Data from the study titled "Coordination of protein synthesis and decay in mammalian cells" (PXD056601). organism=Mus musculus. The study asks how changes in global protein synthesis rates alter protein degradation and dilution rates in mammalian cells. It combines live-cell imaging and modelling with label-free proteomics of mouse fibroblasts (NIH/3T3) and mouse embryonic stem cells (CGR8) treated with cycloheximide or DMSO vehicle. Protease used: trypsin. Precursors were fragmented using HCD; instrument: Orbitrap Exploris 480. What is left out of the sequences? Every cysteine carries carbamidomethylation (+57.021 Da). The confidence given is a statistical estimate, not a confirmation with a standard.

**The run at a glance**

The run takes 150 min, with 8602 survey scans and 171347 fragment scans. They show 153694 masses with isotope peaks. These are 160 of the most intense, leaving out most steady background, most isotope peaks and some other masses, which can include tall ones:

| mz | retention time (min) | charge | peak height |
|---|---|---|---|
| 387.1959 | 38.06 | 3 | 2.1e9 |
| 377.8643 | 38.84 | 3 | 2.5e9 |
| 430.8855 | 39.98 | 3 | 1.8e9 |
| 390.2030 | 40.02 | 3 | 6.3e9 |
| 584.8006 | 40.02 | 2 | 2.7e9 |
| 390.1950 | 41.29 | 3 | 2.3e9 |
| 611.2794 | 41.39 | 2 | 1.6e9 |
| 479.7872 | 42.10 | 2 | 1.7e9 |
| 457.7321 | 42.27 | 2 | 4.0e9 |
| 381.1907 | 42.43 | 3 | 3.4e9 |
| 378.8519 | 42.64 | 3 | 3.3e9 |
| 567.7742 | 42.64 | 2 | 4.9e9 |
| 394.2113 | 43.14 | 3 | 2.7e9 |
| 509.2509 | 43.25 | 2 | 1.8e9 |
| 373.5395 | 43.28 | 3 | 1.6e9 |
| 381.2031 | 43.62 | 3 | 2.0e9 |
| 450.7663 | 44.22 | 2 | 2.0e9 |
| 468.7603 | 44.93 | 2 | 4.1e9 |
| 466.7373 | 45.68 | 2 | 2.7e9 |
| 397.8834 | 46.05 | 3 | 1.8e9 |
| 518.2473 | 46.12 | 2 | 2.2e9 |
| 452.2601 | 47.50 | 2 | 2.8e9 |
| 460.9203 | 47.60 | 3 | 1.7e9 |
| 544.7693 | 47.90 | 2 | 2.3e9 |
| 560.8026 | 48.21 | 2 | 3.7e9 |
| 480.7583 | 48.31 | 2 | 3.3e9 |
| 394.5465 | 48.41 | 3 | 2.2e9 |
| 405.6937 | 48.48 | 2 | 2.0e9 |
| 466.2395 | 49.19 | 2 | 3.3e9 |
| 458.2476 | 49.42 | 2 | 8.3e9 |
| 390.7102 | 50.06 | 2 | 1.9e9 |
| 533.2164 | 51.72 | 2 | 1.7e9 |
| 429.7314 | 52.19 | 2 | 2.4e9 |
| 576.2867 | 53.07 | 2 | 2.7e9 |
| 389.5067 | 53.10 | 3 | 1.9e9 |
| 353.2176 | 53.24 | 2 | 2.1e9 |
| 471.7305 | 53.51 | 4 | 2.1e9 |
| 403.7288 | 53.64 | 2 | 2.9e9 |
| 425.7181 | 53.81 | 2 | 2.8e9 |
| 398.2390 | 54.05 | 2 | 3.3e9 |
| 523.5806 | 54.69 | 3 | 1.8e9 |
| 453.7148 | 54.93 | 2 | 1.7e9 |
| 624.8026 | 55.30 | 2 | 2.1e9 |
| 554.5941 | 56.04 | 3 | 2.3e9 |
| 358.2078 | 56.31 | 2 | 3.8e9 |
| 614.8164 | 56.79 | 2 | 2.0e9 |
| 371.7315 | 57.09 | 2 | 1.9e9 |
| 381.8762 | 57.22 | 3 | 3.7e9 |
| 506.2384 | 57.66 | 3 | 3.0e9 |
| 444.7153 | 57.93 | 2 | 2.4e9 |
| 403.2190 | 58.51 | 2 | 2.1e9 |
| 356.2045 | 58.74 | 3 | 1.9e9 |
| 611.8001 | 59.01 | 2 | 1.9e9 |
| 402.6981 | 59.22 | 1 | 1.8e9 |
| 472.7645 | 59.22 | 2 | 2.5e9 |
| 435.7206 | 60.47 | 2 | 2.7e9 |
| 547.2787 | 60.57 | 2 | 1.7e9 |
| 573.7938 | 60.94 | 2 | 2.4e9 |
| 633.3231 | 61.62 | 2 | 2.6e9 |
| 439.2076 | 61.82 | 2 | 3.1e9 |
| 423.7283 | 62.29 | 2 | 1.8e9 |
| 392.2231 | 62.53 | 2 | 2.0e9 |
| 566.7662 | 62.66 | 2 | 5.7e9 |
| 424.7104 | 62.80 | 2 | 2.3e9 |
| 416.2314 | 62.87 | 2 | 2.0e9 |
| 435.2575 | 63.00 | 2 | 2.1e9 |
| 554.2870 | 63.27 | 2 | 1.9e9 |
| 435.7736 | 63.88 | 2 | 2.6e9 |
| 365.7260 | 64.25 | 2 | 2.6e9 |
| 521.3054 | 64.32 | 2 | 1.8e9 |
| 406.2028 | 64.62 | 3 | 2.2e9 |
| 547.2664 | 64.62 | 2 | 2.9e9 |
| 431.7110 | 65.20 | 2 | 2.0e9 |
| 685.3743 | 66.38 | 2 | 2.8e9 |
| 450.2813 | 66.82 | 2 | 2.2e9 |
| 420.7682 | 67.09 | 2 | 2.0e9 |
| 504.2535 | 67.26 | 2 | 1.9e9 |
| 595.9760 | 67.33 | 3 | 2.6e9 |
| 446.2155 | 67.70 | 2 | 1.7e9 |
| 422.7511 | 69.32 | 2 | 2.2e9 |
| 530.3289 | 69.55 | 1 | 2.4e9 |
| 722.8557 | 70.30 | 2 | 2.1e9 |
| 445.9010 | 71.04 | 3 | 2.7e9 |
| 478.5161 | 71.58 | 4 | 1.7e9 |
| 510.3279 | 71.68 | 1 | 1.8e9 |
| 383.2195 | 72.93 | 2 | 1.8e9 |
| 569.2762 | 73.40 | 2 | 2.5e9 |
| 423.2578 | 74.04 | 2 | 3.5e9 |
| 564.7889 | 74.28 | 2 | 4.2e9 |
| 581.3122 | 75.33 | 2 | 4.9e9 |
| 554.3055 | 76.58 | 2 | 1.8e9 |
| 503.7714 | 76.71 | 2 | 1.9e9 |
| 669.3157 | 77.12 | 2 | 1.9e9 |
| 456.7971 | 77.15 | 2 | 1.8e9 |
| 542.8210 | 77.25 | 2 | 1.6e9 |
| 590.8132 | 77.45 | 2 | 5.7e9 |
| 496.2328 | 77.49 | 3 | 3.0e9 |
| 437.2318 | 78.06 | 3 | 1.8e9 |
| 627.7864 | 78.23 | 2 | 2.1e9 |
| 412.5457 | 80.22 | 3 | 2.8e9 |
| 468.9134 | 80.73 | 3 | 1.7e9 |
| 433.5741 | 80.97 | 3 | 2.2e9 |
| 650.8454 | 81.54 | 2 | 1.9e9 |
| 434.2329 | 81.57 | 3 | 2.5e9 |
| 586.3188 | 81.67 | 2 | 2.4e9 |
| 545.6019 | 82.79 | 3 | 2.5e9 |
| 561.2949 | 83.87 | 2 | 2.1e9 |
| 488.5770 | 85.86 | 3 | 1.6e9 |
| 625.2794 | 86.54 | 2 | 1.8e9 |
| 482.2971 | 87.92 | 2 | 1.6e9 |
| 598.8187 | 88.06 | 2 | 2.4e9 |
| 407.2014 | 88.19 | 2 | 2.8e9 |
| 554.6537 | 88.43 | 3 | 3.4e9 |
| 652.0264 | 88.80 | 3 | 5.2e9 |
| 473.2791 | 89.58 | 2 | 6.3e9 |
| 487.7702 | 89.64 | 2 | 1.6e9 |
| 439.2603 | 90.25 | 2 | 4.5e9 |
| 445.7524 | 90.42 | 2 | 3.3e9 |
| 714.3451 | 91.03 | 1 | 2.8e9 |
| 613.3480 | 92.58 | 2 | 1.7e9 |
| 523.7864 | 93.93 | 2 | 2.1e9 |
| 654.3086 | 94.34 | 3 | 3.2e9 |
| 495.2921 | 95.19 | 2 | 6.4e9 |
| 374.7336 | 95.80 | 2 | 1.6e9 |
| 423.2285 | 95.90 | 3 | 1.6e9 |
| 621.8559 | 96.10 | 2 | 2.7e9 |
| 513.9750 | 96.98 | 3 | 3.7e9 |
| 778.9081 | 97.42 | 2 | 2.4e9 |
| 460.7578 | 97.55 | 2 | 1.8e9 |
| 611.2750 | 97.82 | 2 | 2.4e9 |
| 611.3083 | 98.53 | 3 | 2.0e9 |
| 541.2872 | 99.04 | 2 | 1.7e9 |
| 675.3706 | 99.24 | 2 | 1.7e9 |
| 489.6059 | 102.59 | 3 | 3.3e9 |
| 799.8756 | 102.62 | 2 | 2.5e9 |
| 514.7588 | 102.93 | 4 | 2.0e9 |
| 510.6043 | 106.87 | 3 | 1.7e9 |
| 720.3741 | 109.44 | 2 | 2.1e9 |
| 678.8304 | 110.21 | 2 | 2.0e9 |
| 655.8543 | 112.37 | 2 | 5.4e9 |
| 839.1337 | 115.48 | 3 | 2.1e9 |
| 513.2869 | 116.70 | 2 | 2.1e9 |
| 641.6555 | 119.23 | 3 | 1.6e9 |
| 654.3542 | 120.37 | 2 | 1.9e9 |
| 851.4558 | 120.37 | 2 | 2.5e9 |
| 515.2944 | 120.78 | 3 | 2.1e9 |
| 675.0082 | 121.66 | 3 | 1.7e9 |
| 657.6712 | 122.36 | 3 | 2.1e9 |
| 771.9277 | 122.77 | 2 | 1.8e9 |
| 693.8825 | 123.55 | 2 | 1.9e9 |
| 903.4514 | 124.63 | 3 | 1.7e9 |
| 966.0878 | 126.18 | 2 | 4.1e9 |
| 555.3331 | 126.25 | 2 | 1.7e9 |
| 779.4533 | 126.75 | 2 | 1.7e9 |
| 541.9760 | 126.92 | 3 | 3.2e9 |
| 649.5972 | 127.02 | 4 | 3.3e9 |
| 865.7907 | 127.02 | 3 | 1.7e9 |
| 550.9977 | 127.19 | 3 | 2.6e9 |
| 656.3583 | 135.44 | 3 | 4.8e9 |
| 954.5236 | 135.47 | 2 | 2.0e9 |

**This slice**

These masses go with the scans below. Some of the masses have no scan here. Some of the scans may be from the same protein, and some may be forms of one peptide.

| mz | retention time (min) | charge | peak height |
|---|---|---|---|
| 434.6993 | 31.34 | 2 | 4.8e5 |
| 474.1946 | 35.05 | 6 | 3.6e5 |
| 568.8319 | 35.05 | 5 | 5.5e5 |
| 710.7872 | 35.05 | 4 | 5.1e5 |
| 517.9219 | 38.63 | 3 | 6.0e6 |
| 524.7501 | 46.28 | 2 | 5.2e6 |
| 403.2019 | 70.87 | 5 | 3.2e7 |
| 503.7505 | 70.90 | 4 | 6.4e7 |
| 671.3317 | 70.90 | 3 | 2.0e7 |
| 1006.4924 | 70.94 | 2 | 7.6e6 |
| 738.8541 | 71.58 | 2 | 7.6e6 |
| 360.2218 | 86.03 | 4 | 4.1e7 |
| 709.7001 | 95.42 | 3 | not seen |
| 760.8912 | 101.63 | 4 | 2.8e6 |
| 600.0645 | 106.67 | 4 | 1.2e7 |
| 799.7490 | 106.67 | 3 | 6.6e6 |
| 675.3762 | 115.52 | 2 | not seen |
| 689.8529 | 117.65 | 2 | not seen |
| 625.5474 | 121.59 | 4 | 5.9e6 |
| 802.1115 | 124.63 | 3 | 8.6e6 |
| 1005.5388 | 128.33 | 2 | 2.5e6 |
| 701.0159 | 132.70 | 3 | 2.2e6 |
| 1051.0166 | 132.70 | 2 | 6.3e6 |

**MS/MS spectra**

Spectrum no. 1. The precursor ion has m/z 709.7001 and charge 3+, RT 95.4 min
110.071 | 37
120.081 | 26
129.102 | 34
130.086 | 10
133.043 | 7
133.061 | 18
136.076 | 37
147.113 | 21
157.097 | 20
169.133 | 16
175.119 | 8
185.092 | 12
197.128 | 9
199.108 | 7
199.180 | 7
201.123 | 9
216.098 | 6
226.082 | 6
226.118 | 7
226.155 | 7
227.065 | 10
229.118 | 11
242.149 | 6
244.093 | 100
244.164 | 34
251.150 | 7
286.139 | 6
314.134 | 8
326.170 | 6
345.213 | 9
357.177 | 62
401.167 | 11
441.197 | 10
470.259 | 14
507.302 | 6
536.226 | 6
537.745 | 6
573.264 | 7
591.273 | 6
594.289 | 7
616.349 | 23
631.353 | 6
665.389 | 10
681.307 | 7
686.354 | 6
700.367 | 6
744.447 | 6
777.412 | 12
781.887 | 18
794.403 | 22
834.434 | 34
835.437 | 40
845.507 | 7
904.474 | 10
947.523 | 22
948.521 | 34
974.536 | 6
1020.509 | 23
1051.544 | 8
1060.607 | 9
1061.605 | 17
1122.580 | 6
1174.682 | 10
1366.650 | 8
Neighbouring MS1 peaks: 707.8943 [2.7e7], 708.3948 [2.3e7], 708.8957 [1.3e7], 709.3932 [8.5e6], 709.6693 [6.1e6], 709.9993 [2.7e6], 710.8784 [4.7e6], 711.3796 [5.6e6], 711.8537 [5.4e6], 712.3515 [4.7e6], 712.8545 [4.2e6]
Ranking: {"WHAQSALLQAPEYSLGQAR via the M+1 peak": "60%", "NGPEFEARIRQNEINNPK via the M+1 peak": "10%"}
More than one sequence is compatible with the scan.
Peak assignments (first sequence): 136.08 -> imm. Y; 110.07 -> imm. H; 1020.51 -> y9; 175.12 -> y1; 681.31 -> b6; 631.35 -> y6

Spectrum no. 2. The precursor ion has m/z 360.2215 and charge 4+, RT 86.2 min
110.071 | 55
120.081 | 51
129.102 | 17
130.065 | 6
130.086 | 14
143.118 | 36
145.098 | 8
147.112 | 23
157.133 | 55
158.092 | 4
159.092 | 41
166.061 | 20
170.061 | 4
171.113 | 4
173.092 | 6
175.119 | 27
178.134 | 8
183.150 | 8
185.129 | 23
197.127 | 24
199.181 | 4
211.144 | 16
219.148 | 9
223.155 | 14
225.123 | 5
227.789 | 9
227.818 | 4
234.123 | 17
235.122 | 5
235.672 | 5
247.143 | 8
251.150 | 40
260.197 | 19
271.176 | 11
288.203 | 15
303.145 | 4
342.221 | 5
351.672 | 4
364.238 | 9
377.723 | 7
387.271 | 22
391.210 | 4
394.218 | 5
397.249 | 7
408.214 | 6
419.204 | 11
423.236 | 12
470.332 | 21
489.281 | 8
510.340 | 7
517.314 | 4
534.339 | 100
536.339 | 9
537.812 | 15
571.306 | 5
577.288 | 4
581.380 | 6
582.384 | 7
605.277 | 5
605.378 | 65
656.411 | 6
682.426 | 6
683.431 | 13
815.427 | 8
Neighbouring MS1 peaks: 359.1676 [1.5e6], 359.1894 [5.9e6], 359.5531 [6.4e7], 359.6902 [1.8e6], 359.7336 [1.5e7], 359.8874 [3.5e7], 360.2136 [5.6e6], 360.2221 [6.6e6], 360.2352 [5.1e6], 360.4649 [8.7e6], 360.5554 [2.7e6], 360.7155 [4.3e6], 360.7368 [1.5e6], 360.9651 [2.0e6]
Ranking: {"IGEEIVITAHILK via the M+2 peak": "75%"}
Peak assignments: 110.07 -> imm. H; 143.12 -> a2; 147.11 -> y1; 260.20 -> y2; 129.10 -> y1-18; 130.09 -> y1-17; 683.43 -> y6 isotope; 510.34 -> y4; 582.38 -> y5 isotope; 682.43 -> y6; 581.38 -> y5; 171.11 -> b2

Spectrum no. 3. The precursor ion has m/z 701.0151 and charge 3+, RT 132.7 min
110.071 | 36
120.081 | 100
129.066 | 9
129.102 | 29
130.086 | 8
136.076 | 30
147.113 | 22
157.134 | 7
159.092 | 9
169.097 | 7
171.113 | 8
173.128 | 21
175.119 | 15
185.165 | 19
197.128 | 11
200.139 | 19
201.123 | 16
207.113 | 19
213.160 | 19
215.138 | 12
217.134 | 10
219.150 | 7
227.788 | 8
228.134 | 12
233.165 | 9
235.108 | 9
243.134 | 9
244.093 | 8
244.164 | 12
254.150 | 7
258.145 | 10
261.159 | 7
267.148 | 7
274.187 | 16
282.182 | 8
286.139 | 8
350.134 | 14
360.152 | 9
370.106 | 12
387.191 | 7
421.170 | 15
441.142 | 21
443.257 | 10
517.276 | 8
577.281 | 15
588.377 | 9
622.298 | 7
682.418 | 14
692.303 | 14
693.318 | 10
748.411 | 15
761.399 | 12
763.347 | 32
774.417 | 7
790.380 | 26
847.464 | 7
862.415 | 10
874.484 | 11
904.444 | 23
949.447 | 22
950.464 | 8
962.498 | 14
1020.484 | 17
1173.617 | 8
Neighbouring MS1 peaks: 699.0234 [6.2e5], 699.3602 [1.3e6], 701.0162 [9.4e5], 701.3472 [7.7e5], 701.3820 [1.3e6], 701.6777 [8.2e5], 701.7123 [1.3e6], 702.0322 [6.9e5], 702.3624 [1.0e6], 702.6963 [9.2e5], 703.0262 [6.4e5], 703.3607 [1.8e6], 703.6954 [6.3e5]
Ranking: {"SFDAVFLDPFDVCGLTVAK": "90%"}
Peak assignments: 120.08 -> imm. F; 129.10 -> y1-18; 147.11 -> y1; 200.14 -> y2-18; 207.11 -> a2; 201.12 -> y2-17; 421.17 -> b4; 748.41 -> y7; 962.50 -> y9; 350.13 -> b3; 588.38 -> y6; 235.11 -> b2; 286.14 -> DAV internal; 130.09 -> y1-17; 847.46 -> y8

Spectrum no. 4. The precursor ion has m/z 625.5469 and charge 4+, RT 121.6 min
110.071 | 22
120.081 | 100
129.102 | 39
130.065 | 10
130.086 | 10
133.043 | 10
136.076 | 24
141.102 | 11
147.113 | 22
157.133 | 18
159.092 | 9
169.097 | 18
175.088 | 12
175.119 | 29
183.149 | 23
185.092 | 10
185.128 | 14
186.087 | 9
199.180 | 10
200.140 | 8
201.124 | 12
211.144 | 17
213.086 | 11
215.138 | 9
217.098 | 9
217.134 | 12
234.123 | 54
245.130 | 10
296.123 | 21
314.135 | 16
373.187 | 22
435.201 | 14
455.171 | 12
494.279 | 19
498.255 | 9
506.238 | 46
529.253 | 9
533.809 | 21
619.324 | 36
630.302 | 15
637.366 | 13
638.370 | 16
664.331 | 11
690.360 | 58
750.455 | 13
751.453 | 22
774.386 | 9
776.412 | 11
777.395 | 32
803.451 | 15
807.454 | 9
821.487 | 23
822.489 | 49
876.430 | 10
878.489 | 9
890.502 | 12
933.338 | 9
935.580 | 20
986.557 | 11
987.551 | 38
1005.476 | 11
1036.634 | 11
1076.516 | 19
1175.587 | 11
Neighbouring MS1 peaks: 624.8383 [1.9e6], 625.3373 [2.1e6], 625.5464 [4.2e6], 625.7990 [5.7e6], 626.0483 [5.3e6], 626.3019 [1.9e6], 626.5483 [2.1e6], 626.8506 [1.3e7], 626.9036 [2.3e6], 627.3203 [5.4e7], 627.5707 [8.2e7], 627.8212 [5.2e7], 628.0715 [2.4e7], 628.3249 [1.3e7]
Ranking: {"EGMTKDECLQFTANALALAMER": "90%"}
Peak assignments: 120.08 -> imm. F; 690.36 -> y6; 506.24 -> y4; 619.32 -> y5; 175.12 -> y1; 803.45 -> y7; 435.20 -> y3; 133.04 -> imm. C(cam); 933.34 -> b8-18

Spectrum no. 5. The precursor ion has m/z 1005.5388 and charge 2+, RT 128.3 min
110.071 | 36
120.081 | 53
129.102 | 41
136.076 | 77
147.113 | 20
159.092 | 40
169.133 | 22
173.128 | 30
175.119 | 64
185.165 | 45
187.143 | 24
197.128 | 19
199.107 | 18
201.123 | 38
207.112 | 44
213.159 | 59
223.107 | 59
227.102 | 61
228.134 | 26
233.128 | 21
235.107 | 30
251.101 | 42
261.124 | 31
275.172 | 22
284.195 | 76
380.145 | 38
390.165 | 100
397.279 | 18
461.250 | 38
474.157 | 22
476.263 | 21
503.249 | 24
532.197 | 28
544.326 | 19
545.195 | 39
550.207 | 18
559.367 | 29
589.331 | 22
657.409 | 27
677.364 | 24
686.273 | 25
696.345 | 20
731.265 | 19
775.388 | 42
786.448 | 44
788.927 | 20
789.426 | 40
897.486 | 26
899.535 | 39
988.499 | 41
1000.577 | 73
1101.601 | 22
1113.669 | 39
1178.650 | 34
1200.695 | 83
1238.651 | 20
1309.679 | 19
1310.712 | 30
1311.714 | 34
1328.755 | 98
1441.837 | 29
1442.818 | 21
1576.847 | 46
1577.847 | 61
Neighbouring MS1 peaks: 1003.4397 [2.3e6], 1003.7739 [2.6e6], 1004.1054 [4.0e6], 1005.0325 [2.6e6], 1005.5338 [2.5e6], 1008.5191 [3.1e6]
Ranking: {"SYESTIQSLTLELQQLR via the M+1 peak": "90%"}
Peak assignments: 1328.76 -> y11; 1200.70 -> y10; 136.08 -> imm. Y; 1000.58 -> y8; 175.12 -> y1; 223.11 -> a2; 786.45 -> y6; 251.10 -> b2; 899.54 -> y7; 1113.67 -> y9; 380.15 -> b3; 1311.71 -> y11-17; 1441.84 -> y12; 657.41 -> y5; 544.33 -> y4

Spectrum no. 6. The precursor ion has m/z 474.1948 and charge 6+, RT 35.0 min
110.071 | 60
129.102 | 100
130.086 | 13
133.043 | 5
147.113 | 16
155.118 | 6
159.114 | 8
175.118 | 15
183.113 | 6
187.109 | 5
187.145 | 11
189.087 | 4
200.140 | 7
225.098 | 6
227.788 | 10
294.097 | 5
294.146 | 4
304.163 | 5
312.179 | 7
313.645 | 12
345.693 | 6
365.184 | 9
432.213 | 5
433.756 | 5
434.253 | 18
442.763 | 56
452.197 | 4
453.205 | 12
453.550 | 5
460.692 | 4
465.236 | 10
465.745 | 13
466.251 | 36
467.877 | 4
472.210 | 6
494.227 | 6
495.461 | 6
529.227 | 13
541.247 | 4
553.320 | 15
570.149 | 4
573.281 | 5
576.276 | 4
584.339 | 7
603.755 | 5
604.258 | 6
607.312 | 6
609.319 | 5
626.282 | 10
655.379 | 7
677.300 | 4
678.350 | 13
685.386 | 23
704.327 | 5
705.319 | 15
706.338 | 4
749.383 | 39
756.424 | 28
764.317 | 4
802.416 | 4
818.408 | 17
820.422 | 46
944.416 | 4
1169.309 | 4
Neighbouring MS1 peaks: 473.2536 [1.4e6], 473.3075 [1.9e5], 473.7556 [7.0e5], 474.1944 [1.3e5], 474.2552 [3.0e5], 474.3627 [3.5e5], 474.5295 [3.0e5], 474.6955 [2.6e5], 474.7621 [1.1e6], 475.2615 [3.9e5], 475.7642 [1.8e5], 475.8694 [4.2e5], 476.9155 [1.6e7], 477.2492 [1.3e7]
Ranking: {"CSHSDASVASHSSTESEHSGSSPGCHR": "90%"}
Peak assignments: 110.07 -> imm. H; 175.12 -> y1; 529.23 -> y4; 313.65 -> y5(2+); 626.28 -> y5; 312.18 -> y2; 472.21 -> y3; 133.04 -> a1; 294.10 -> b5(2+); 764.32 -> y14(2+)
Likely interfering peptide: KAAALEAM(ox)K, charge 2, m/z 474.76; its peaks: 147.11 -> y1; 200.14 -> b2; 294.15 -> y2; 365.18 -> y3; 494.23 -> y4; 584.34 -> b6; 607.31 -> y5; 655.38 -> b7; 678.35 -> y6; 749.38 -> y7; 802.42 -> b8; 820.42 -> y8

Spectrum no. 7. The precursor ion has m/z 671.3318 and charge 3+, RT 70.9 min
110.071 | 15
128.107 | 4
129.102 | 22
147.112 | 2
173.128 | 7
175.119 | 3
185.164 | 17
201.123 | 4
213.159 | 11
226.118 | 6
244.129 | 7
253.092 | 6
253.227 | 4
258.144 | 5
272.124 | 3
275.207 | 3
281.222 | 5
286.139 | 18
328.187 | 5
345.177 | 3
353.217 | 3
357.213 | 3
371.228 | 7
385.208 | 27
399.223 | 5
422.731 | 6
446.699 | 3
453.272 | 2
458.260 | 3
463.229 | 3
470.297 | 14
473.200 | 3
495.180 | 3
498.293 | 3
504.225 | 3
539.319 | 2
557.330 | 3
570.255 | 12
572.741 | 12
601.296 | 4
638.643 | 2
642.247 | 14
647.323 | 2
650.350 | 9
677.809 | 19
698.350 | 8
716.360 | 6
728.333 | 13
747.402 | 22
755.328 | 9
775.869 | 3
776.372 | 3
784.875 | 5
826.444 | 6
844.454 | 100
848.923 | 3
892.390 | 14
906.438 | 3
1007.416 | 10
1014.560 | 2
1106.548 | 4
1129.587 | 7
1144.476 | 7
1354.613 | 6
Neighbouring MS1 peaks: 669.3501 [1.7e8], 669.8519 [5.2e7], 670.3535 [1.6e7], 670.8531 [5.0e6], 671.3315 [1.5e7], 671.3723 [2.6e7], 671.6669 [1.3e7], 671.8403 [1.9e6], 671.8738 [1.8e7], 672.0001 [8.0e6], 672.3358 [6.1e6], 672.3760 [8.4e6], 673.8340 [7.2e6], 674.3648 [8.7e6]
Ranking: {"VTDKLTPIHDHIFCCR": "99%"}
Peak assignments: 677.81 -> y10(2+); 110.07 -> imm. H; 892.39 -> y6; 642.25 -> y4; 728.33 -> y11(2+); 572.74 -> y8(2+); 1007.42 -> y7; 755.33 -> y5; 173.13 -> a2; 1144.48 -> y8; 1354.61 -> y10; 784.88 -> y12(2+); 201.12 -> b2; 848.92 -> y13(2+); 357.21 -> DKL internal; 175.12 -> y1; 906.44 -> y14(2+); 458.26 -> TDKL internal; 495.18 -> y3; 463.23 -> PIHD internal; 446.70 -> y6(2+); 557.33 -> b5; 776.37 -> y12-18(2+) isotope; 775.87 -> y12-18(2+); 345.18 -> TDK internal; 539.32 -> b5-18
Likely interfering peptide: VLDGIPPPYDKK, charge 2, m/z 671.37; its peaks: 147.11 -> y1; 213.16 -> b2; 275.21 -> y2; 328.19 -> b3; 385.21 -> b4; 498.29 -> b5; 650.35 -> y5; 747.40 -> y6; 844.45 -> y7; 1014.56 -> y9; 1129.59 -> y10

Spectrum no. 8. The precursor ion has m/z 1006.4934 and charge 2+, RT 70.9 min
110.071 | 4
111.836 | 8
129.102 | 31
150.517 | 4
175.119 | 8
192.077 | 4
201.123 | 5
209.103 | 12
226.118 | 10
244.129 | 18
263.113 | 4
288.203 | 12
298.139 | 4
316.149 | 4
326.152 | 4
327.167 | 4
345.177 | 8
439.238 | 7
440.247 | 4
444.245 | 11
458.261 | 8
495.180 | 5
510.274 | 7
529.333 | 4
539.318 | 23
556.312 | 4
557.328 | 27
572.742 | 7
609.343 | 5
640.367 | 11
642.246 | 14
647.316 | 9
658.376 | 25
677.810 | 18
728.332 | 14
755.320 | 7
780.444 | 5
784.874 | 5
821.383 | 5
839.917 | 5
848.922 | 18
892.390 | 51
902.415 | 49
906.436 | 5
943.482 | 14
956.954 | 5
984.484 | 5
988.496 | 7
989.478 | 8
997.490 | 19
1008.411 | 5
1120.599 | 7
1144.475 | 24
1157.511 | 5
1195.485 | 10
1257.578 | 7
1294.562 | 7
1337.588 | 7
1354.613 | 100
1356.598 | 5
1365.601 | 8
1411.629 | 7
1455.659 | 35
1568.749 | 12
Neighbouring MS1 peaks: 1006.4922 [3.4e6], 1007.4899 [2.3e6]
The same neutral mass as scan 7, at another charge and at about the same time. Shared peaks include scan 7's y8, y8(2+), y10, y10(2+), y11(2+), y12(2+), y13(2+) and y14(2+).
Ranking: {"VTDKLTPIHDHIFCCR": "99%"}
Peak assignments: 1354.61 -> y10; 892.39 -> y6; 1455.66 -> y11; 557.33 -> b5; 658.38 -> b6; 1144.48 -> y8; 539.32 -> b5-18; 997.49 -> precursor-18(2+); 244.13 -> DK internal; 677.81 -> y10(2+); 848.92 -> y13(2+); 642.25 -> y4; 728.33 -> y11(2+); 1568.75 -> y12; 444.25 -> b4; 640.37 -> b6-18; 345.18 -> TDK internal; 175.12 -> y1; 458.26 -> TDKL internal; 572.74 -> y8(2+); 1337.59 -> y10-17; 1120.60 -> b10; 201.12 -> b2; 495.18 -> y3; 906.44 -> y14(2+); 839.92 -> y13-18(2+); 784.87 -> y12(2+); 956.95 -> y15(2+); 110.07 -> imm. H; 529.33 -> a5; 298.14 -> b3-18; 327.17 -> TDK-18 internal; 316.15 -> b3

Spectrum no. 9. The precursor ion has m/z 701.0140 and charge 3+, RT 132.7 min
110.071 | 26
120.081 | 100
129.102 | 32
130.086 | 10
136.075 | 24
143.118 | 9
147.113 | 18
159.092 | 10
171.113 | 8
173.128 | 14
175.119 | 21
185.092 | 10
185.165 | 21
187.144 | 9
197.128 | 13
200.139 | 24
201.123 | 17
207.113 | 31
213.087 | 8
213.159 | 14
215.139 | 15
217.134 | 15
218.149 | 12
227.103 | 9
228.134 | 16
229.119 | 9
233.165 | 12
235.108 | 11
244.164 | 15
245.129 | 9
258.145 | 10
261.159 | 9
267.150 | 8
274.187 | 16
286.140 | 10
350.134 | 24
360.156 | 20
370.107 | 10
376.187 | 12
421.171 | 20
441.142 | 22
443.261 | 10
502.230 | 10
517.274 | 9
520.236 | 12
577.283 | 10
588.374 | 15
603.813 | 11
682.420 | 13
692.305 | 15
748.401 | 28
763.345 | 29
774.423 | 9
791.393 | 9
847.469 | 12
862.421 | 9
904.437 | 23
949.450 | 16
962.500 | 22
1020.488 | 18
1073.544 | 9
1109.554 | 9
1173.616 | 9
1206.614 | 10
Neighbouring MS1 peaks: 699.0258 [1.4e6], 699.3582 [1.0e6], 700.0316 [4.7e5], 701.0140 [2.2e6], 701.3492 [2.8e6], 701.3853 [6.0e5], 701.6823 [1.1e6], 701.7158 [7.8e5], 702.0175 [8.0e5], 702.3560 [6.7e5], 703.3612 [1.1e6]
The same precursor as scan 3 and at about the same time. Shared peaks include scan 3's b2, b3, b4, y1, y6, y7, y8 and y9.
Ranking: {"SFDAVFLDPFDVCGLTVAK": "99%"}
Peak assignments: 120.08 -> imm. F; 129.10 -> y1-18; 207.11 -> a2; 748.40 -> y7; 350.13 -> b3; 200.14 -> y2-18; 962.50 -> y9; 421.17 -> b4; 360.16 -> DPF internal; 147.11 -> y1; 201.12 -> y2-17; 588.37 -> y6; 847.47 -> y8; 520.24 -> b5; 376.19 -> FLD internal; 218.15 -> y2; 235.11 -> b2; 603.81 -> y11(2+); 1206.61 -> y11; 130.09 -> y1-17; 286.14 -> DAV internal; 502.23 -> b5-18; 791.39 -> y14(2+); 1109.55 -> y10

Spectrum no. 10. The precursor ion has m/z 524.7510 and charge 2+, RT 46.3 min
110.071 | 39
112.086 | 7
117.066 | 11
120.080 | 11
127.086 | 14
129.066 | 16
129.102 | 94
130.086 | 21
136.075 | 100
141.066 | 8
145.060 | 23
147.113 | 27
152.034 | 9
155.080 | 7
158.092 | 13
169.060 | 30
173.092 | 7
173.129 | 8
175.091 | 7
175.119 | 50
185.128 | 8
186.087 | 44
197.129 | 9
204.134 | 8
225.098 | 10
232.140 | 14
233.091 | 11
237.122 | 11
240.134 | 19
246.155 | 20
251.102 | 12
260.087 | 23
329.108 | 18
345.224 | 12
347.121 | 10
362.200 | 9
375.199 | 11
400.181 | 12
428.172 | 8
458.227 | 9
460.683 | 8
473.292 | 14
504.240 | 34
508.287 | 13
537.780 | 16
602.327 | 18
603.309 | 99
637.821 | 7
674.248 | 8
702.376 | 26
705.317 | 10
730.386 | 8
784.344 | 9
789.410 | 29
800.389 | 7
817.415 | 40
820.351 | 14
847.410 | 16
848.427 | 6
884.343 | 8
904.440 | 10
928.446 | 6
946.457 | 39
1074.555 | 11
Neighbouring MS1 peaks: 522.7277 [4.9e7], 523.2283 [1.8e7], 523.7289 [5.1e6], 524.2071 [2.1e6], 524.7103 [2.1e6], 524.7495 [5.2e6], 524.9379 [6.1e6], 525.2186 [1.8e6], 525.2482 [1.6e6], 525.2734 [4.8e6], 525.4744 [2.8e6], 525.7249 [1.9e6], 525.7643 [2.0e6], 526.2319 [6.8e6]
Ranking: {"SGDSVVEEAR": "99%"}
Peak assignments: 603.31 -> y5; 175.12 -> y1; 504.24 -> y4; 789.41 -> y7; 702.38 -> y6; 260.09 -> b3; 145.06 -> b2; 246.16 -> y2; 329.11 -> b4-18; 158.09 -> y1-17; 117.07 -> a2; 375.20 -> y3; 904.44 -> y8; 347.12 -> b4; 428.17 -> b5-18; 112.09 -> imm. R-17
Likely interfering peptide: GQLAEKESQEQGLR, charge 3, m/z 524.94; its peaks: 186.09 -> b2; 345.22 -> y3; 602.33 -> y5; 730.39 -> y6; 817.42 -> y7; 946.46 -> y8; 1074.56 -> y9

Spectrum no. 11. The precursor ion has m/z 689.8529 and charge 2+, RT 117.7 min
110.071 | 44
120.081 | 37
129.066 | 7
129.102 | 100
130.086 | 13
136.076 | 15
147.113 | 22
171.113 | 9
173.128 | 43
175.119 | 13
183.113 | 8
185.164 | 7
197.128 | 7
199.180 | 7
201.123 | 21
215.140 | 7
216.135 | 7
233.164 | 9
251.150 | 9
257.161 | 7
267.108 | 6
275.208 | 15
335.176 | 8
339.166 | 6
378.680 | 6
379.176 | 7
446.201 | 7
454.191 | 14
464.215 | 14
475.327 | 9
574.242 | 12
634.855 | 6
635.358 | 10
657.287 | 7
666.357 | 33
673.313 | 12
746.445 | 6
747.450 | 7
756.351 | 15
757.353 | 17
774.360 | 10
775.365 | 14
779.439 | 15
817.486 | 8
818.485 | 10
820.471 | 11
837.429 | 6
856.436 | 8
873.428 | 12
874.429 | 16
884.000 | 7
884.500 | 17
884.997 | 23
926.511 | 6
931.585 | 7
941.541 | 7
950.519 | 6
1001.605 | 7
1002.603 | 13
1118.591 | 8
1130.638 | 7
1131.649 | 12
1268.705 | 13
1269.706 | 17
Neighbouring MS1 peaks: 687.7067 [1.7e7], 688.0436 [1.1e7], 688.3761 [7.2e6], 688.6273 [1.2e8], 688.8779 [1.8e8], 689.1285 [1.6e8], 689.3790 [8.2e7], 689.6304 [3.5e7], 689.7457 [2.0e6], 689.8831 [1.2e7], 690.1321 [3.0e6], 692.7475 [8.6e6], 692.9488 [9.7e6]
Ranking: no reliable match
Some peaks fit a peptide that may have been co-isolated: SKDDQVTVIGAGVTLHEALAAAESLKK, charge 4, m/z 688.63; its peaks: 147.11 -> y1; 216.14 -> b2; 275.21 -> y2; 475.33 -> y4; 574.24 -> b5; 673.31 -> b6; 746.45 -> y7; 774.36 -> b7; 873.43 -> b8; 1001.61 -> y10; 1130.64 -> y11

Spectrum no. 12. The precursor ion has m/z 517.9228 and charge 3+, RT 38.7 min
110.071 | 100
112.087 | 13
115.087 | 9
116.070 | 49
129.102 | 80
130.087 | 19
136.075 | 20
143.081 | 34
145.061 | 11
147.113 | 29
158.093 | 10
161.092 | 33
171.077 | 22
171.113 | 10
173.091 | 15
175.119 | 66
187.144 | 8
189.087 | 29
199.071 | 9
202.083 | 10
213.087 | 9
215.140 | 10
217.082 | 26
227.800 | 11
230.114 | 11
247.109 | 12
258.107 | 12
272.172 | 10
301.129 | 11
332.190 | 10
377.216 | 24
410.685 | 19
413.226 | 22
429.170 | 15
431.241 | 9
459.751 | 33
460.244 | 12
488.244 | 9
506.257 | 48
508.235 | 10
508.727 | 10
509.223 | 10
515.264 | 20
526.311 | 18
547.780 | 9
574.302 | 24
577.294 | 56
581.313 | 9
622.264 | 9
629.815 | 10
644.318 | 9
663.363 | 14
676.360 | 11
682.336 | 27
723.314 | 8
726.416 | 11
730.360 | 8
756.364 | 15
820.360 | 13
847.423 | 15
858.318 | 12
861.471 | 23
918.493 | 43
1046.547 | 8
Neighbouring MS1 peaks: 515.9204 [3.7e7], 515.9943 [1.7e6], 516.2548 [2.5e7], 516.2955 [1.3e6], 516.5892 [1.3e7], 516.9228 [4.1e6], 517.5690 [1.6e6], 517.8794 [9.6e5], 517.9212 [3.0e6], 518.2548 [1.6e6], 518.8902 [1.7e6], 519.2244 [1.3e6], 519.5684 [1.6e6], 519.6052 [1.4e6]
Ranking: {"STSETQGPTHLTHR": "99%"}
Peak assignments: 110.07 -> imm. H; 175.12 -> y1; 918.49 -> y8; 459.75 -> y8(2+); 161.09 -> a2; 189.09 -> b2; 682.34 -> y12(2+); 217.08 -> SE internal; 574.30 -> y10(2+); 861.47 -> y7; 413.23 -> y3; 171.08 -> b2-18; 515.26 -> y9-17(2+); 526.31 -> y4; 663.36 -> y5; 112.09 -> imm. R-17; 258.11 -> b3-18; 230.11 -> TQ internal; 629.82 -> y11-18(2+); 332.19 -> y5(2+); 158.09 -> y1-17; 215.14 -> LT internal; 199.07 -> SE-18 internal; 431.24 -> y7(2+); 1046.55 -> y9; 187.14 -> LT-28 internal

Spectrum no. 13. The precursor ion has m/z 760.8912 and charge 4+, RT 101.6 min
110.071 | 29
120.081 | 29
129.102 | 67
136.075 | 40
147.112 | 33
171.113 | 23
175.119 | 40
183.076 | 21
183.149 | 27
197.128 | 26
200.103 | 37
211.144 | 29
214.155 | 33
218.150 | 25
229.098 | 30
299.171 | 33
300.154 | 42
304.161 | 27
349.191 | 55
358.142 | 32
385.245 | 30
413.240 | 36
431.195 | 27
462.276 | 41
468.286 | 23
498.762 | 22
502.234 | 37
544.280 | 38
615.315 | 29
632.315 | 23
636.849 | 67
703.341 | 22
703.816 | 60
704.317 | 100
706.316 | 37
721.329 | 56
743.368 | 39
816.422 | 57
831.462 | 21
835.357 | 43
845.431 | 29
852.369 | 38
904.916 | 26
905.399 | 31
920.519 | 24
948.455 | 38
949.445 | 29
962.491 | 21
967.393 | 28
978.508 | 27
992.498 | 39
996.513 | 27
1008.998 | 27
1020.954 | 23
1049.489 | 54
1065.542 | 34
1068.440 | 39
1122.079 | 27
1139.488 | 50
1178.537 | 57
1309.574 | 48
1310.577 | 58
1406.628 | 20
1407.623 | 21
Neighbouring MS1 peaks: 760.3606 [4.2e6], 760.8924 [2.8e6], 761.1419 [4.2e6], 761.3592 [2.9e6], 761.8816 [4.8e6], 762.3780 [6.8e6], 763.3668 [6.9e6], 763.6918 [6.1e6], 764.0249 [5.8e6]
Ranking: {"AQEELNLLLEEKQDDPSRAETLETLR": "90%"}
Peak assignments: 636.85 -> y11(2+); 175.12 -> y1; 743.37 -> y13-17(2+); 544.28 -> y14(3+); 200.10 -> b2; 1065.54 -> y18(2+); 1009.00 -> y17(2+); 1122.08 -> y19(2+); 183.08 -> b2-17

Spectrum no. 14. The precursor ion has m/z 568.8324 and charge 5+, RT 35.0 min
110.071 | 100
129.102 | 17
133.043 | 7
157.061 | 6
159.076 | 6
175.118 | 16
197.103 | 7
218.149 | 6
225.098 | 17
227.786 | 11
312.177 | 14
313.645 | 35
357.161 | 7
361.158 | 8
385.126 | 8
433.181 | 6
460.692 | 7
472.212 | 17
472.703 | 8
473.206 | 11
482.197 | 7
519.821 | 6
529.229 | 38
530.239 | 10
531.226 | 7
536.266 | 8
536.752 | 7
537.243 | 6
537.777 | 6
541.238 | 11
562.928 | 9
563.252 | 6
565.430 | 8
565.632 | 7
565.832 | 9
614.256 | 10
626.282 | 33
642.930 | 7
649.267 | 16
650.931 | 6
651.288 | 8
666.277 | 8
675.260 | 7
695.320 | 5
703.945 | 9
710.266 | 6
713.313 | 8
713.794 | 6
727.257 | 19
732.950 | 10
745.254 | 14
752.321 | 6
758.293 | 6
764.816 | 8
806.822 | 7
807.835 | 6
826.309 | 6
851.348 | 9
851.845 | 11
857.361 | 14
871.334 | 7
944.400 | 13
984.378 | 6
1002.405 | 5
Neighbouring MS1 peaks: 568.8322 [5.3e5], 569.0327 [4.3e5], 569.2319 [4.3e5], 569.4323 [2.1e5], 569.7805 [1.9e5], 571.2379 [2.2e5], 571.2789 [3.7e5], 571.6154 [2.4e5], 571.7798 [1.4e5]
The same neutral mass as scan 6, in a different charge state and at about the same time. Shared peaks include that scan's y1, y2, y3, y4, y5 and y5(2+).
Ranking: {"CSHSDASVASHSSTESEHSGSSPGCHR": "99%"}
Peak assignments: 110.07 -> imm. H; 529.23 -> y4; 313.65 -> y5(2+); 626.28 -> y5; 225.10 -> SH internal; 472.21 -> y3; 649.27 -> y12(2+); 175.12 -> y1; 312.18 -> y2; 745.25 -> b7; 857.36 -> y8; 944.40 -> y9; 851.85 -> y16(2+) isotope; 541.24 -> y10(2+); 851.35 -> y16(2+); 565.83 -> precursor-17(5+) 2nd isotope; 713.31 -> y6; 472.70 -> y9(2+); 361.16 -> y10(3+); 565.43 -> precursor-17(5+); 666.28 -> y19(3+); 385.13 -> b3; 133.04 -> a1; 806.82 -> b16-18(2+); 197.10 -> SH-28 internal; 565.63 -> precursor-17(5+) isotope; 357.16 -> y6(2+); 871.33 -> b17-18(2+); 433.18 -> y12(3+); 807.84 -> y15(2+); 159.08 -> AS internal; 826.31 -> b8-18; 713.79 -> y13(2+); 984.38 -> b10-18; 1002.41 -> b10

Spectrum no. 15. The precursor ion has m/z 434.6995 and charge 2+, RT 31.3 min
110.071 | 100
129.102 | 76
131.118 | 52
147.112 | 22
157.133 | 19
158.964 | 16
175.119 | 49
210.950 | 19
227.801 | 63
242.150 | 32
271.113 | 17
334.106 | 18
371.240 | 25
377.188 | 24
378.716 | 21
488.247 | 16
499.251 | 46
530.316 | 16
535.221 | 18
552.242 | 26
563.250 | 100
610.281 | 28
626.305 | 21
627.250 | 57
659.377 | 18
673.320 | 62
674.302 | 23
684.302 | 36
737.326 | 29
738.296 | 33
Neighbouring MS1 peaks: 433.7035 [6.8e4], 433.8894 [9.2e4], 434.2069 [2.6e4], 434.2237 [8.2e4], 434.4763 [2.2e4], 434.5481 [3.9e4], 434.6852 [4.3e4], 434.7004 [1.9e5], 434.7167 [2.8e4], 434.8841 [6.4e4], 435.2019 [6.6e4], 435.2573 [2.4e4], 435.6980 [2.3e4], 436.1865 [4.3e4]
Ranking: none found

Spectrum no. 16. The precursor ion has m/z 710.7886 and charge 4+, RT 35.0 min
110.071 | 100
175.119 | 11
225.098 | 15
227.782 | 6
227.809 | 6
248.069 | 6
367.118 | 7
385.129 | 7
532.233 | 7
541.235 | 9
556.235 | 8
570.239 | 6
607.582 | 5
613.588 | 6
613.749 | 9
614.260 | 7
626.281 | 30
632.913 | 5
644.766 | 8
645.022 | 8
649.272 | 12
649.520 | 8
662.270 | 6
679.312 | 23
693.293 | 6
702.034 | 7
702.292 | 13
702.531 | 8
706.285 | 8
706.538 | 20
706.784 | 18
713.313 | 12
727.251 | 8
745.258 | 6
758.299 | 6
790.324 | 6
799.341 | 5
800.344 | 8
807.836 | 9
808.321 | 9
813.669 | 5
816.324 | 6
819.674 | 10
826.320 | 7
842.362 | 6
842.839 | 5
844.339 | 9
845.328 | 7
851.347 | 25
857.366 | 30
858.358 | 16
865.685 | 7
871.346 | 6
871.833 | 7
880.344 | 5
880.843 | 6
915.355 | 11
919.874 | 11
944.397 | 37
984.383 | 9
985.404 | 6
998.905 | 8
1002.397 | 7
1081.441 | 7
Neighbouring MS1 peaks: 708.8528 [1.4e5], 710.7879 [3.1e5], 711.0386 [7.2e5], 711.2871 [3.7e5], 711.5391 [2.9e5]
Same neutral mass as scan 14, in a different charge state and at about the same time. The peaks in common include scan 14's y5, y6, y8, y9, y10(2+), y12(2+), y15(2+) and y16(2+).
Ranking: {"CSHSDASVASHSSTESEHSGSSPGCHR": "99%"}
Peak assignments: 110.07 -> imm. H; 944.40 -> y9; 626.28 -> y5; 857.37 -> y8; 851.35 -> y16(2+); 706.54 -> precursor-17(4+); 706.78 -> precursor-17(4+) isotope; 225.10 -> SH internal; 649.27 -> y12(2+); 713.31 -> y6; 915.36 -> b9; 175.12 -> y1; 919.87 -> y17(2+); 541.24 -> y10(2+); 984.38 -> b10-18; 807.84 -> y15(2+); 844.34 -> b8; 613.75 -> b12(2+); 998.91 -> y19(2+); 800.34 -> y7; 706.29 -> precursor-18(4+); 727.25 -> b7-18; 385.13 -> b3; 532.23 -> y10-18(2+); 367.12 -> b3-18; 1081.44 -> y10; 1002.40 -> b10; 826.32 -> b8-18; 613.59 -> y17(3+); 570.24 -> b11(2+); 880.84 -> b17(2+) isotope; 871.35 -> b17-18(2+); 745.26 -> b7; 248.07 -> b2; 790.32 -> b24(3+); 880.34 -> b17(2+); 842.84 -> y16-17(2+); 632.91 -> b18(3+)

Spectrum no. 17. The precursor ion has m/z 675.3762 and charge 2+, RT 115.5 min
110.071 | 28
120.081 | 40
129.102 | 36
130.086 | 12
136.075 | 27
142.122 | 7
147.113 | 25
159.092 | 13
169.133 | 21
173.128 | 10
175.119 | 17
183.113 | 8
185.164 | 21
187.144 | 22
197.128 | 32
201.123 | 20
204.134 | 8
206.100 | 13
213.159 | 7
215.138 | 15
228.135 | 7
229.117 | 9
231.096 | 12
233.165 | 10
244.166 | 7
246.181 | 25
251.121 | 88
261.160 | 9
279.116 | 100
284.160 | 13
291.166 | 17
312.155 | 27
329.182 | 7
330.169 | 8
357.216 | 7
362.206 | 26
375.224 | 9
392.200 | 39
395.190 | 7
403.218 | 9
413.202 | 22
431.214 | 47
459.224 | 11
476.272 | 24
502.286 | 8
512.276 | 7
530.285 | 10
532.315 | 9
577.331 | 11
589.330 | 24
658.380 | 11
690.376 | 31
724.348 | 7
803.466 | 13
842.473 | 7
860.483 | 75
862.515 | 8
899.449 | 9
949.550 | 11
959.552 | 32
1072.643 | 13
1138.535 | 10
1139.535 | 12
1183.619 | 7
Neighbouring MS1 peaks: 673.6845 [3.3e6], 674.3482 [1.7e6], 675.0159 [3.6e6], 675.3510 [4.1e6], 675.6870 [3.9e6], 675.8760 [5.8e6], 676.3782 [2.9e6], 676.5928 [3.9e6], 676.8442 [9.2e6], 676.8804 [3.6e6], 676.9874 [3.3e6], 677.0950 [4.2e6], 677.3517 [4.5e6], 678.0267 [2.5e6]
Ranking: none found

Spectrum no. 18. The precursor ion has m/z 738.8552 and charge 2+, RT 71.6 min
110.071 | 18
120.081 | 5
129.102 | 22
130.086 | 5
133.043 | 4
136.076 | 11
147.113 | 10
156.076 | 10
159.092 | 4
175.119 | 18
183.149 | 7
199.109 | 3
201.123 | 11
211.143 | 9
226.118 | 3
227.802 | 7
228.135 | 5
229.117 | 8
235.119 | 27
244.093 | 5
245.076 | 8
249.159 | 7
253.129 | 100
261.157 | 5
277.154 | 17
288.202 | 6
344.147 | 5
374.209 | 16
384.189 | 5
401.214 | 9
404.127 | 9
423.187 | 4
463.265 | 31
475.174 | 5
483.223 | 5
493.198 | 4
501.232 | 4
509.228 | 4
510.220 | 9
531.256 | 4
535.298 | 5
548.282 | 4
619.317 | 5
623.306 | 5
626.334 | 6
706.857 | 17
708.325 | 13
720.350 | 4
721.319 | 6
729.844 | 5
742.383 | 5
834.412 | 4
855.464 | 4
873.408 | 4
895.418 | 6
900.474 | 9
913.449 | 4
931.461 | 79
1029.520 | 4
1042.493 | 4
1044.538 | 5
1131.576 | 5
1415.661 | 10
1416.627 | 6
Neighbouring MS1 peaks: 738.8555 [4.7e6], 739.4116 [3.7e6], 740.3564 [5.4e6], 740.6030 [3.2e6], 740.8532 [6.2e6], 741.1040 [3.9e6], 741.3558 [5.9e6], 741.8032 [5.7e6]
Ranking: {"GSSNSLPSQAFPER": "99%"}
Peak assignments: 931.46 -> y8; 175.12 -> y1; 401.21 -> y3; 384.19 -> y3-17; 1044.54 -> y9; 619.32 -> y5; 623.31 -> y11(2+); 120.08 -> imm. F; 1131.58 -> y10; 729.84 -> precursor-18(2+); 548.28 -> y4; 834.41 -> y7; 531.26 -> y4-17; 913.45 -> y8-18

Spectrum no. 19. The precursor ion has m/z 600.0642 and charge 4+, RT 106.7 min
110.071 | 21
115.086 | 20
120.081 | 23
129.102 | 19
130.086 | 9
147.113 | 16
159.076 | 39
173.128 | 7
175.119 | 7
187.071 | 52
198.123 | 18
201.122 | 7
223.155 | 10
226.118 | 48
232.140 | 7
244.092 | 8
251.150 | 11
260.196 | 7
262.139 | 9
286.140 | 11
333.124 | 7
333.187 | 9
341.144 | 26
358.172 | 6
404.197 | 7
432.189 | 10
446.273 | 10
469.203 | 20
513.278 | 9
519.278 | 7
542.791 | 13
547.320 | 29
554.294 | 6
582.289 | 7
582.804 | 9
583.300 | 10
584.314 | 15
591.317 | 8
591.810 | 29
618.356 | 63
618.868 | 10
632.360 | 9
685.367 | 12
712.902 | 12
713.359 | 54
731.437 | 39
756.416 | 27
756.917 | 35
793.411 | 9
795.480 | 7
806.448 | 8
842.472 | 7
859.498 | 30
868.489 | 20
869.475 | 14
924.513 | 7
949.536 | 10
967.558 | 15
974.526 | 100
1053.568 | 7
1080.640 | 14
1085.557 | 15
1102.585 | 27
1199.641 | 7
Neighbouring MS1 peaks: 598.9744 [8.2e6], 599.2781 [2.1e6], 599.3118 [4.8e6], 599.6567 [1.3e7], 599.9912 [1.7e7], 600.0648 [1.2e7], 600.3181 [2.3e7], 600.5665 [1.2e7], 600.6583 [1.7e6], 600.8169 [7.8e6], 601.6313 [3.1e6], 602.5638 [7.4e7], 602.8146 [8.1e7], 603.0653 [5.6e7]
Ranking: {"QRVEAEVGESLFQEAHEVVLK": "90%"}
Peak assignments: 713.36 -> b6; 591.81 -> y10-17(2+); 120.08 -> imm. F; 110.07 -> imm. H; 129.10 -> y1-18; 147.11 -> y1; 584.31 -> b5; 513.28 -> b4; 793.41 -> y14(2+); 130.09 -> y1-17; 591.32 -> y10-18(2+); 924.51 -> y8; 260.20 -> y2; 1199.64 -> y10; 795.48 -> y7

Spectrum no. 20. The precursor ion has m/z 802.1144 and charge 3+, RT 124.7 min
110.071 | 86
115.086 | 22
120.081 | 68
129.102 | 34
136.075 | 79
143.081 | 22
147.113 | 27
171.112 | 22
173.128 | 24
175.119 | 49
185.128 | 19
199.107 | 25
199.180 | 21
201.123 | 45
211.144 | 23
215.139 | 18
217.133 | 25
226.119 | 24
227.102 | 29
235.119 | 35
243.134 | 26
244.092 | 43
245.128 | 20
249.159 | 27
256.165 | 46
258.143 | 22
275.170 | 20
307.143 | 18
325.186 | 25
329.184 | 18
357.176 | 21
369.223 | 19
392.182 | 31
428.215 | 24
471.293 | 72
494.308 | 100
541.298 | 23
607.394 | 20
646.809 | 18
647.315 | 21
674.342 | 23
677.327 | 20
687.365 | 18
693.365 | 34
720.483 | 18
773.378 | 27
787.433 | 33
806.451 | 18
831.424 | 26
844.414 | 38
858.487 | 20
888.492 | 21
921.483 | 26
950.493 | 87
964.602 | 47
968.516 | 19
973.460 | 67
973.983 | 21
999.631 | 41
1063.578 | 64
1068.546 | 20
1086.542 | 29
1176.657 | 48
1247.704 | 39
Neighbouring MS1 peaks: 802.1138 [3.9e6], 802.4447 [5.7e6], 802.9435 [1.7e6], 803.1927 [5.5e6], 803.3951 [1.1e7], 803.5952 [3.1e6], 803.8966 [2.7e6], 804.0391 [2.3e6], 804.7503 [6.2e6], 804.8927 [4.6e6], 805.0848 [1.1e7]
Ranking: {"AALLNAVLHSAYSEPFLLPHLK": "90%"}
Peak assignments: 494.31 -> y4; 110.07 -> imm. H; 136.08 -> imm. Y; 471.29 -> PFLL internal; 120.08 -> imm. F; 964.60 -> y8; 256.17 -> b3; 129.10 -> y1-18; 147.11 -> y1; 115.09 -> a2; 143.08 -> b2; 607.39 -> y5; 720.48 -> y6

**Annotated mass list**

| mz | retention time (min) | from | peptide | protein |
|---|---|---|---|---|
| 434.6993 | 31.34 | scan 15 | no label | - |
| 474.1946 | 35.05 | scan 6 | CSHSDASVASHSSTESEHSGSSPGCHR | Dnmbp |
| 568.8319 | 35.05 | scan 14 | CSHSDASVASHSSTESEHSGSSPGCHR | Dnmbp |
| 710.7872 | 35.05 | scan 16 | CSHSDASVASHSSTESEHSGSSPGCHR | Dnmbp |
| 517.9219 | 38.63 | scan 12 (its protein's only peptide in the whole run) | STSETQGPTHLTHR | Polr2m (rests on one peptide) |
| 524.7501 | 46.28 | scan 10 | SGDSVVEEAR | Dnmbp |
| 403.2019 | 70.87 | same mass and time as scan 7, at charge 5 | VTDKLTPIHDHIFCCR | Psmb6 |
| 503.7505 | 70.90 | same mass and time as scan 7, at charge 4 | VTDKLTPIHDHIFCCR | Psmb6 |
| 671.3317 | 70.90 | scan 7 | VTDKLTPIHDHIFCCR | Psmb6 |
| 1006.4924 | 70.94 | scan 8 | VTDKLTPIHDHIFCCR | Psmb6 |
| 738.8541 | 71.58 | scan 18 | GSSNSLPSQAFPER | Dnmbp |
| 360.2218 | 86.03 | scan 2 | IGEEIVITAHILK via the M+2 peak (uncertain) | Acot13, if the peptide is right |
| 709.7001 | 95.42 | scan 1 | WHAQSALLQAPEYSLGQAR via the M+1 peak (uncertain) | Dnmbp, if the peptide is right |
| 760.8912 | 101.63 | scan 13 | AQEELNLLLEEKQDDPSRAETLETLR | Dnmbp |
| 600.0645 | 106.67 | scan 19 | QRVEAEVGESLFQEAHEVVLK | Gstt3 |
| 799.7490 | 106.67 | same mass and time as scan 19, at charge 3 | QRVEAEVGESLFQEAHEVVLK | Gstt3 |
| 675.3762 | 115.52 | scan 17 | no label | - |
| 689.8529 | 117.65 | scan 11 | no label | - |
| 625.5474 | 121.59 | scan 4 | EGMTKDECLQFTANALALAMER | Psmb6 |
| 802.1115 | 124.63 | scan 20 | AALLNAVLHSAYSEPFLLPHLK | Nol11 |
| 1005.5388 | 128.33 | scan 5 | SYESTIQSLTLELQQLR via the M+1 peak | Dnmbp |
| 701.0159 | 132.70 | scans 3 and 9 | SFDAVFLDPFDVCGLTVAK | Ugt1a7 |
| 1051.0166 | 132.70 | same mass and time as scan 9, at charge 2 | SFDAVFLDPFDVCGLTVAK | Ugt1a7 |

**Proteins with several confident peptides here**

- Scans 4, 7 and 8: 2 peptides of Proteasome subunit beta type-6 (Psmb6, Q60692). These scans cover residues 63-78 and 178-199 of its 238 residues.
- Scans 5, 6, 10, 13, 14, 16 and 18: 5 peptides of Dynamin-binding protein (Dnmbp, Q6TXD4). These scans cover residues 329-338, 590-603, 710-752 and 1353-1379 of its 1580 residues. Scan 1 may belong here too.